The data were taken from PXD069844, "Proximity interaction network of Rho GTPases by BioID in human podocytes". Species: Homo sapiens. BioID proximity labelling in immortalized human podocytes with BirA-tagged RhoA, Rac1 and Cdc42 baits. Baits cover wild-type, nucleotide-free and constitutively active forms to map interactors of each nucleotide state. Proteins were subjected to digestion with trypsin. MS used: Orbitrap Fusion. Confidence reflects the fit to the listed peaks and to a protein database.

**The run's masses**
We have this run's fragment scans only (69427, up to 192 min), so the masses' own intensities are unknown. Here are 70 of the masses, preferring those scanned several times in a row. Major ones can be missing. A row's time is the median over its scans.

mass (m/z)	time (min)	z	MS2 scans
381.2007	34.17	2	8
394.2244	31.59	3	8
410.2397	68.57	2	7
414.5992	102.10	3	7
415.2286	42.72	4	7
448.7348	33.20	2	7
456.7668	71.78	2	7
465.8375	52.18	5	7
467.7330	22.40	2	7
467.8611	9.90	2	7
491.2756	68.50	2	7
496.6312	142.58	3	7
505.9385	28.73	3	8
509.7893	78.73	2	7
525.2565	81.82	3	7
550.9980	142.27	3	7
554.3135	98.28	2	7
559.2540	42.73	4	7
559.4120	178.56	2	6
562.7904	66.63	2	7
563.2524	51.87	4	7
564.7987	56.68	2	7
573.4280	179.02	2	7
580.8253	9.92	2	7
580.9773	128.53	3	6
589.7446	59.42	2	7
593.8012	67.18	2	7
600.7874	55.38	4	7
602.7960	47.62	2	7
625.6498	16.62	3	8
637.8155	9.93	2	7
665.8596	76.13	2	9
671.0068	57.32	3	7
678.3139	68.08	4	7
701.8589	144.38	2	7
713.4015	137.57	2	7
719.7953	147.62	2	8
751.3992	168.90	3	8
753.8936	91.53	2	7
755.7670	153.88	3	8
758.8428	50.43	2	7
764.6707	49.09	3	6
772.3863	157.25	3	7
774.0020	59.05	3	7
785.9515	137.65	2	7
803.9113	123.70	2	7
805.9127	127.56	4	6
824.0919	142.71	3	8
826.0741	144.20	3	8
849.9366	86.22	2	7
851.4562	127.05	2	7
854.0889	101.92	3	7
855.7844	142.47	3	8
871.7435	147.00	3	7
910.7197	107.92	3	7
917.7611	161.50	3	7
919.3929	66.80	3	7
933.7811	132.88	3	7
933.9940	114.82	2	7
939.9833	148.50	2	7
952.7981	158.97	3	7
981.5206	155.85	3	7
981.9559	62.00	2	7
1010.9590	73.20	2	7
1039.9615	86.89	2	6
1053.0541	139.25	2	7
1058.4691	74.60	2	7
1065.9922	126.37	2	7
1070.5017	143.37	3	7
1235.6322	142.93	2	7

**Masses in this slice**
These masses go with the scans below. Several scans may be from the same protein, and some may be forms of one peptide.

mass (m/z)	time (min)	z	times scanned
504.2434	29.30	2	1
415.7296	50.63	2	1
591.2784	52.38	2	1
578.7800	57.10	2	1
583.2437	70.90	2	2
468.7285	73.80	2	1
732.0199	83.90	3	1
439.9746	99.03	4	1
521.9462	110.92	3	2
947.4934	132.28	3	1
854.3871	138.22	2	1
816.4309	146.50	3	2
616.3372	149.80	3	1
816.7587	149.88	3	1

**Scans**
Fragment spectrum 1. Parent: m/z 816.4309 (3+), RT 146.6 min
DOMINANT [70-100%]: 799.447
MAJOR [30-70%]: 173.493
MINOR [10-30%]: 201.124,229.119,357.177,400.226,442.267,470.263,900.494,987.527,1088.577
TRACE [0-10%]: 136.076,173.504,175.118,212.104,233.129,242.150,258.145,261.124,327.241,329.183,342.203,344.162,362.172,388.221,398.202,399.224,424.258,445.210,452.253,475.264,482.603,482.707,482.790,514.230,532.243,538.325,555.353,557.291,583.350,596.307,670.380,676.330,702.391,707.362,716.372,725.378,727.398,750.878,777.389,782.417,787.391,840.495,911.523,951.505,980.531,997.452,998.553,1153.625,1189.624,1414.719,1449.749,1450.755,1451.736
Interpreted peaks: y1 = 175.12 | y4 = 475.26 | y6 = 702.39 | y7 = 799.45 | y7^2+ = 400.23 | y8 = 900.49 | y9 = 987.53 | y10 = 1088.58 | y11 = 1189.62 | y13 = 1449.75 | y13^2+ = 725.38 | b2 = 229.12 | b3 = 342.20 | b4 = 399.22 | b5 = 470.26 | b6 = 583.35 | b7 = 670.38 | b8 = 727.40 | b9 = 840.50 | b10 = 911.52 | b11 = 998.55 | y7-NH3 = 782.42 | y13-H2O^2+ = 716.37 | b5-H2O = 452.25 | a2 = 201.12 | a5 = 442.27 | a6 = 555.35 | int(PN) = 212.10 | int(PY-CO) = 233.13 | int(LGA) = 242.15 | int(ISG) = 258.15 | int(PY) = 261.12 | int(GAIS) = 329.18 | int(PYT-H2O) = 344.16 | int(PYT) = 362.17 | imm(Y) = 136.08 | y13 isotope = 1450.76
Assignment: DLLGAISGIASPYTTSTPNINSVR
Confidence in the match: high, 99%

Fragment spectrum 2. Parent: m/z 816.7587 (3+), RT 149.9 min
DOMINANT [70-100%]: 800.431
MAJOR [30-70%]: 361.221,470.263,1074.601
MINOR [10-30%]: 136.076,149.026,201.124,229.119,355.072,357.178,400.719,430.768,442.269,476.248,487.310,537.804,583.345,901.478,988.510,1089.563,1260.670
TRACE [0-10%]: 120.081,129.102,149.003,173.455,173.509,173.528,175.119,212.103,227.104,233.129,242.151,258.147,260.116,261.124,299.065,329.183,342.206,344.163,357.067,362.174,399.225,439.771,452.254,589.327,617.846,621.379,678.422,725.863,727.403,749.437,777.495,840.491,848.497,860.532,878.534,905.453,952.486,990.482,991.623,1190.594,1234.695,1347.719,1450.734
Compared with scan 1, the neutral mass is about 0.98 Da heavier. Recurring here: that scan's b2, b3, b4, b5, b6, b8, b9 and y1. Shifted by that mass, divided by the ion's charge: scan 1's y4 to 476.25, y7 to 800.43, y7^2+ to 400.72, y8 to 901.48, y9 to 988.51.
Interpreted peaks: y1 = 175.12 | y3 = 361.22 | y4 = 476.25 | y5 = 589.33 | y7 = 800.43 | y7^2+ = 400.72 | y8 = 901.48 | y9 = 988.51 | y10 = 1089.56 | y11 = 1190.59 | y13 = 1450.73 | y13^2+ = 725.86 | b2 = 229.12 | b3 = 342.21 | b4 = 399.23 | b5 = 470.26 | b6 = 583.35 | b8 = 727.40 | b9 = 840.49 | b5-H2O = 452.25 | a2 = 201.12 | a5 = 442.27 | int(PN) = 212.10 | int(PY-CO) = 233.13 | int(LGA) = 242.15 | int(ISG) = 258.15 | int(PY) = 261.12 | int(GAIS) = 329.18 | int(PYT-H2O) = 344.16 | int(PYT) = 362.17 | imm(Y) = 136.08
Assignment: DLLGAISGIASPYTTSTPNIN(deam)SVR
Confidence in the match: high, 99%

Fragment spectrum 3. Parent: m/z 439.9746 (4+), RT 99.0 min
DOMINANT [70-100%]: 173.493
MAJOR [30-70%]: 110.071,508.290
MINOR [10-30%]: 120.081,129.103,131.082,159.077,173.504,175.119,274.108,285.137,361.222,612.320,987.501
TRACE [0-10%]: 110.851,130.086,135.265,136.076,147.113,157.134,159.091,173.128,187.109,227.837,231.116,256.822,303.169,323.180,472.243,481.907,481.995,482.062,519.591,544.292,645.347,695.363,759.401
Interpreted peaks: y1 = 175.12 | y3 = 361.22 | y4 = 508.29 | y5 = 645.35 | y5^2+ = 323.18 | y6 = 759.40 | y8 = 987.50 | y10^2+ = 612.32 | y13^3+ = 519.59 | a2 = 173.13 | imm(H) = 110.07 | imm(F) = 120.08
Assignment: ISADFHVDLNHFSVR
Confidence in the match: high, 99%

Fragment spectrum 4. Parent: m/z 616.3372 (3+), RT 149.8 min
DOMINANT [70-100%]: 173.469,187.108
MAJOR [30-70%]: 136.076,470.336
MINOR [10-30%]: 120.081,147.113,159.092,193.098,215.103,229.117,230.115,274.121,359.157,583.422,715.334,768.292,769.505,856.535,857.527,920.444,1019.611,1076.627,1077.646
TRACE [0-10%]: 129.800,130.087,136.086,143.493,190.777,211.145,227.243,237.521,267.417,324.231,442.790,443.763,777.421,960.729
Interpreted peaks: y1 = 147.11 | y4 = 470.34 | y5 = 583.42 | y6 = 769.51 | y7 = 856.54 | y8 = 1019.61 | y9 = 1076.63 | b2 = 215.10 | y1-NH3 = 130.09 | a2 = 187.11 | int(LP) = 211.15 | int(TQ) = 230.12 | int(SW) = 274.12 | int(LPL) = 324.23 | int(ETQ) = 359.16 | imm(Y) = 136.08 | imm(W) = 159.09
Assignment: DVVETQVGYSWLPLLK
Confidence in the match: high, 99%

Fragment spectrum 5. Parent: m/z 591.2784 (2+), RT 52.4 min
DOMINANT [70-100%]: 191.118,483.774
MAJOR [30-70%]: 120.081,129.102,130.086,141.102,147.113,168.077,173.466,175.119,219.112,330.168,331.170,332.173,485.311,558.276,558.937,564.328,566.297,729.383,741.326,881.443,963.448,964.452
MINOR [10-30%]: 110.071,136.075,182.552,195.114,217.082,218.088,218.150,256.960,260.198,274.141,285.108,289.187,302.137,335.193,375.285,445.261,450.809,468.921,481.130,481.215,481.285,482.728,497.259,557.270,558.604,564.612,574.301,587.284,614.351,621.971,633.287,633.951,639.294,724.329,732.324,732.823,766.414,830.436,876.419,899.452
Interpreted peaks: y1 = 147.11 | y2 = 218.15 | y3 = 289.19 | y5 = 485.31 | y6 = 614.35 | y7 = 729.38 | y8 = 876.42 | y9 = 963.45 | b2 = 219.11 | y1-H2O = 129.10 | y1-NH3 = 130.09 | y9-CH4SO = 899.45 | a2 = 191.12 | imm(F) = 120.08 | y9 isotope = 964.45
Assignment: AFSM(ox)DEPVAAK
Confidence in the match: high, 99%

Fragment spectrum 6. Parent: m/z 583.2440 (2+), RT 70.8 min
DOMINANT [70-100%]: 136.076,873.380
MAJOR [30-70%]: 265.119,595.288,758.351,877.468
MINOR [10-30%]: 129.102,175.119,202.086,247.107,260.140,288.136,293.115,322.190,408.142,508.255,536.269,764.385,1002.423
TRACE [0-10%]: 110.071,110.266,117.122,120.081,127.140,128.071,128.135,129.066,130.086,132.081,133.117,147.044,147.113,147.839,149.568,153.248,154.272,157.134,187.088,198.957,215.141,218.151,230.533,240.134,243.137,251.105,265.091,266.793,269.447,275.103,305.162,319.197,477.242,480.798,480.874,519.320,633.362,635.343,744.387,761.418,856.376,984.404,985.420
Interpreted peaks: y1 = 175.12 | y2 = 322.19 | y4 = 508.26 | y5 = 595.29 | y6 = 758.35 | y7 = 873.38 | y8 = 1002.42 | b2 = 293.12 | b3 = 408.14 | y2-NH3 = 305.16 | y8-H2O = 984.40 | b2-H2O = 275.10 | a2 = 265.12 | int(YS) = 251.11 | imm(F) = 120.08 | imm(Y) = 136.08
Assignment: YEDYSGEFR
Confidence in the match: high, 99%

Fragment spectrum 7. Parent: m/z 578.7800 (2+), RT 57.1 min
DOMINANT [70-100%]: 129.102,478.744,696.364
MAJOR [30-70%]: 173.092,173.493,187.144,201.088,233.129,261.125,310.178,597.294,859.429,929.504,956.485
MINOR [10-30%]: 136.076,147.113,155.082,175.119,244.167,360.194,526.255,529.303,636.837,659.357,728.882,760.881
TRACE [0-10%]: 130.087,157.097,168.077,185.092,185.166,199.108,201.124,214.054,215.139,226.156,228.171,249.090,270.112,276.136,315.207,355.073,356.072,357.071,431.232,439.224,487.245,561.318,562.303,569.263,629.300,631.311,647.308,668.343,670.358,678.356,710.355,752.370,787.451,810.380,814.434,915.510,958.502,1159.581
Interpreted peaks: y1 = 147.11 | y2 = 310.18 | y3 = 439.22 | y4 = 526.26 | y5 = 597.29 | y6 = 696.36 | y7 = 859.43 | y8 = 956.49 | y8^2+ = 478.74 | b2 = 201.09 | b6 = 631.31 | y1-H2O = 129.10 | y1-NH3 = 130.09 | y6-H2O = 678.36 | a2 = 173.09 | int(PY-CO) = 233.13 | int(PY) = 261.13 | int(PYV) = 360.19 | int(PYVA) = 431.23 | int(PYVASE) = 647.31 | imm(Y) = 136.08
Assignment: AEPYVASEYK
Confidence in the match: high, 99%
Likely also present: TITM(ox)LDEQKEQLNR (3+), giving y1 = 175.12 | b2 = 215.14 | y5 = 659.36 | y6 = 787.45 | y7 = 915.51 | y9 = 1159.58

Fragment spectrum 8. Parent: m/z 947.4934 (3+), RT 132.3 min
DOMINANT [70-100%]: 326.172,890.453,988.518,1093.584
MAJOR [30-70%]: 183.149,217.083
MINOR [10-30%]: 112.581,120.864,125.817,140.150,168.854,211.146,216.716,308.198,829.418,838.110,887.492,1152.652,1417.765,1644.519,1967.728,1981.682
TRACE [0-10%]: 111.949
Interpreted peaks: y4 = 829.42 | y7 = 1152.65 | y13^2+ = 890.45 | y15^2+ = 988.52 | y17^2+ = 1093.58 | b2 = 217.08 | int(LP-CO) = 183.15 | int(LP) = 211.15 | int(PLP) = 308.20 | int(PLD) = 326.17
Assignment: SELPLDPLPVPTEEGNPLLK(bio)HYR
Confidence in the match: very low, 35%
Also possible: another sequence or form, medium, 65%

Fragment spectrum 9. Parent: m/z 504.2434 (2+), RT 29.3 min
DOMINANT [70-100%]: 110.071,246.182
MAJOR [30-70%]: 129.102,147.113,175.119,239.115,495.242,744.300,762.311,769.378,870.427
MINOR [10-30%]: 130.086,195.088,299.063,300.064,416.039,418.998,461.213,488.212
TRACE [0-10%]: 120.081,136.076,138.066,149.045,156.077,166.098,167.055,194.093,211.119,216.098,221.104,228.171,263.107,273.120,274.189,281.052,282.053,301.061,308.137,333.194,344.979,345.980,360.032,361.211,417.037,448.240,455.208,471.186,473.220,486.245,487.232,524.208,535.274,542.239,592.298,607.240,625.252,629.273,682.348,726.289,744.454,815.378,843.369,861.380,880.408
Interpreted peaks: y1 = 147.11 | y2 = 246.18 | y3 = 361.21 | y4 = 448.24 | y5 = 535.27 | y6 = 682.35 | y7 = 769.38 | y8 = 870.43 | b2 = 239.12 | b4 = 473.22 | b7 = 762.31 | b8 = 861.38 | y1-H2O = 129.10 | y1-NH3 = 130.09 | y2-H2O = 228.17 | b2-H2O = 221.10 | b3-H2O = 308.14 | b4-H2O = 455.21 | b5-H2O = 542.24 | b6-H2O = 629.27 | b7-H2O = 744.30 | b8-H2O = 843.37 | a2 = 211.12 | precursor-H2O^2+ = 495.24 | imm(H) = 110.07 | imm(F) = 120.08
Assignment: HTSFSSDVK
Confidence in the match: high, 99%

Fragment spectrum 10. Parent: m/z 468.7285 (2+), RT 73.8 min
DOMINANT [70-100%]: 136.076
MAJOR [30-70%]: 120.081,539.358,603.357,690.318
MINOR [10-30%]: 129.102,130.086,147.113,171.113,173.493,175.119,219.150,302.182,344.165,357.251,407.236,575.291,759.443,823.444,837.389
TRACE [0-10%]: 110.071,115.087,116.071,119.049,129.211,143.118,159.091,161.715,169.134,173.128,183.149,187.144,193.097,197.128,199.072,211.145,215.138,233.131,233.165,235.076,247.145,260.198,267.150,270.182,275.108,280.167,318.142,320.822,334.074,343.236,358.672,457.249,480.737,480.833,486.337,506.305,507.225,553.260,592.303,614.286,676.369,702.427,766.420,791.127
Interpreted peaks: y1 = 147.11 | y2 = 260.20 | y3 = 357.25 | y5 = 575.29 | y6 = 690.32 | y7 = 837.39 | b2 = 247.15 | y1-H2O = 129.10 | y1-NH3 = 130.09 | b3-H2O = 344.17 | a2 = 219.15 | int(DGC(cm)) = 334.07 | imm(F) = 120.08
Assignment: VFDGC(cm)PLK
Confidence in the match: high, 99%
Likely also present: IGYPVM(ox)IK (2+), giving b2 = 171.11 | y3 = 407.24 | y4 = 506.31 | y5 = 603.36 | y6 = 766.42 | y7 = 823.44

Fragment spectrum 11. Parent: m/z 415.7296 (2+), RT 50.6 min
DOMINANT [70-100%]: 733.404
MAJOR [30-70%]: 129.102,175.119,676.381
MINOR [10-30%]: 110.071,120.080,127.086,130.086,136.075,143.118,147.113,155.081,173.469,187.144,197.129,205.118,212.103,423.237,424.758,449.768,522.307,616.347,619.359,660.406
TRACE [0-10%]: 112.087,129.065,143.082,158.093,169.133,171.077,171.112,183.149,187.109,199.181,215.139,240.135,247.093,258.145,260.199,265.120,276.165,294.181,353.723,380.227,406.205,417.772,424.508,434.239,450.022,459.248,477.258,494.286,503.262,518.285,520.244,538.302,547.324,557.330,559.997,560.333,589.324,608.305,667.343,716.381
Interpreted peaks: y1 = 175.12 | y2 = 276.17 | y3 = 423.24 | y4 = 522.31 | y5 = 619.36 | y6 = 676.38 | y7 = 733.40 | b2 = 155.08 | b3 = 212.10 | y1-NH3 = 158.09 | y3-NH3 = 406.21 | y7-NH3 = 716.38 | a2 = 127.09 | int(PV-CO) = 169.13 | int(PV) = 197.13 | imm(R-NH3) = 112.09 | imm(F) = 120.08
Assignment: PGGPVFTR
Confidence in the match: high, 99%

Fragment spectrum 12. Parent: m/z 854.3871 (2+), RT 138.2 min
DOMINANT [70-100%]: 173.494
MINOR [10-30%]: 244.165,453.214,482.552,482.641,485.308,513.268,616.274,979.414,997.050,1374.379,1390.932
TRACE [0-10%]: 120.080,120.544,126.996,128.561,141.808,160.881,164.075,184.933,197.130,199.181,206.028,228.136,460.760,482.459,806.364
Interpreted peaks: y2 = 244.17 | y5 = 513.27 | y9 = 979.41 | b4 = 453.21 | b5 = 616.27 | a2 = 197.13 | imm(F) = 120.08
Assignment: (pyro)-QINNYISC(cm)FAPGDPK
Confidence in the match: fairly high, 90%

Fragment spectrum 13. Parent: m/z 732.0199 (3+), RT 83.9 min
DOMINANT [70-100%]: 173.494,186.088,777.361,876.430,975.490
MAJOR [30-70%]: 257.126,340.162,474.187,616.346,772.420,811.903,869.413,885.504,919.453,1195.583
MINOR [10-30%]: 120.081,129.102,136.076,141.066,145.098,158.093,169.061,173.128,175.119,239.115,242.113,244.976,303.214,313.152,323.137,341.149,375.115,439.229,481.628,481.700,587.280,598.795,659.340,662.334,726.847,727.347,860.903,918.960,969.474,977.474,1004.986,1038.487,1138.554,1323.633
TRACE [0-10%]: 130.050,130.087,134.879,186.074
Interpreted peaks: y1 = 175.12 | y2 = 303.21 | y5 = 616.35 | y6 = 777.36 | y7 = 876.43 | y8 = 975.49 | y9 = 1138.55 | y10 = 1195.58 | y11 = 1323.63 | y11^2+ = 662.33 | y12^2+ = 726.85 | y14^2+ = 811.90 | y15^2+ = 869.41 | y16^2+ = 918.96 | y17^2+ = 969.47 | y18^2+ = 1004.99 | b2 = 186.09 | b3 = 257.13 | y15-NH3^2+ = 860.90 | b2-NH3 = 169.06 | b3-H2O = 239.12 | b4-H2O = 340.16 | b4-NH3 = 341.15 | b5-H2O = 439.23 | b11-H2O = 1038.49 | a2 = 158.09 | imm(Y) = 136.08 | y12^2+ isotope = 727.35
Assignment: ANATVDGLEQGYVVC(cm)PSEKR
Confidence in the match: high, 99%

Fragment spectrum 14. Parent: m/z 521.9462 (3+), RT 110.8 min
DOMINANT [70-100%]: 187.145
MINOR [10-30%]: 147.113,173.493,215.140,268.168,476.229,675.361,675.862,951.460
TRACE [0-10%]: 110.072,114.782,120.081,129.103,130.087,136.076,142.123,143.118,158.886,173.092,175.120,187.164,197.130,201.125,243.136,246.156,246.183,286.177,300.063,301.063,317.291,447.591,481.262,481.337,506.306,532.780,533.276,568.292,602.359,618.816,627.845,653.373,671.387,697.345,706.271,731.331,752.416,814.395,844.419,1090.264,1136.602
Interpreted peaks: y1 = 147.11 | y2 = 246.18 | y4 = 506.31 | y5 = 653.37 | y6 = 814.40 | y7 = 951.46 | y7^2+ = 476.23 | y8^2+ = 532.78 | y9^2+ = 568.29 | y10^2+ = 618.82 | y11^2+ = 675.36 | b2 = 215.14 | y1-H2O = 129.10 | y1-NH3 = 130.09 | b2-H2O = 197.13 | a2 = 187.15 | int(TA) = 173.09 | int(LTA-H2O) = 268.17 | int(LTA) = 286.18 | imm(H) = 110.07 | imm(F) = 120.08 | imm(Y) = 136.08 | y11^2+ isotope = 675.86
Assignment: TILTAIHC(cm)FPYVK
Confidence in the match: high, 99%

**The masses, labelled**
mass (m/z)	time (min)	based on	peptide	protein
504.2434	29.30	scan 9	HTSFSSDVK	DOCK9
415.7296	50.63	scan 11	PGGPVFTR	DOCK9
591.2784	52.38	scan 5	AFSM(ox)DEPVAAK	GPRC5C
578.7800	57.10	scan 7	AEPYVASEYK	DOCK9
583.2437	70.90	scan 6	YEDYSGEFR	DOCK9
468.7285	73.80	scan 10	VFDGC(cm)PLK	MAP4K5
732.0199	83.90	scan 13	ANATVDGLEQGYVVC(cm)PSEKR	DDX18
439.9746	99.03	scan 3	ISADFHVDLNHFSVR	DOCK9
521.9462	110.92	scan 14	TILTAIHC(cm)FPYVK	DOCK9
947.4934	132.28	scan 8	SELPLDPLPVPTEEGNPLLK(bio)HYR (only a guess)	SLC1A5, if the peptide is right
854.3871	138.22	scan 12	(pyro)-QINNYISC(cm)FAPGDPK	DOCK9
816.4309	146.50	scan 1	DLLGAISGIASPYTTSTPNINSVR	DOCK9
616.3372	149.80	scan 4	DVVETQVGYSWLPLLK	DOCK9
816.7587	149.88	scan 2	DLLGAISGIASPYTTSTPNIN(deam)SVR	DOCK9

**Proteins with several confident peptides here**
- Scans 1, 2, 3, 4, 6, 7, 9, 11, 12 and 14: 9 peptides of Dedicator of cytokinesis protein 9 (DOCK9, Q9BZ29). These scans cover residues 128-136, 412-426, 688-695, 749-764, 921-930, 1045-1059, 1225-1248, 1562-1570 and 1920-1932 of its 2069 residues.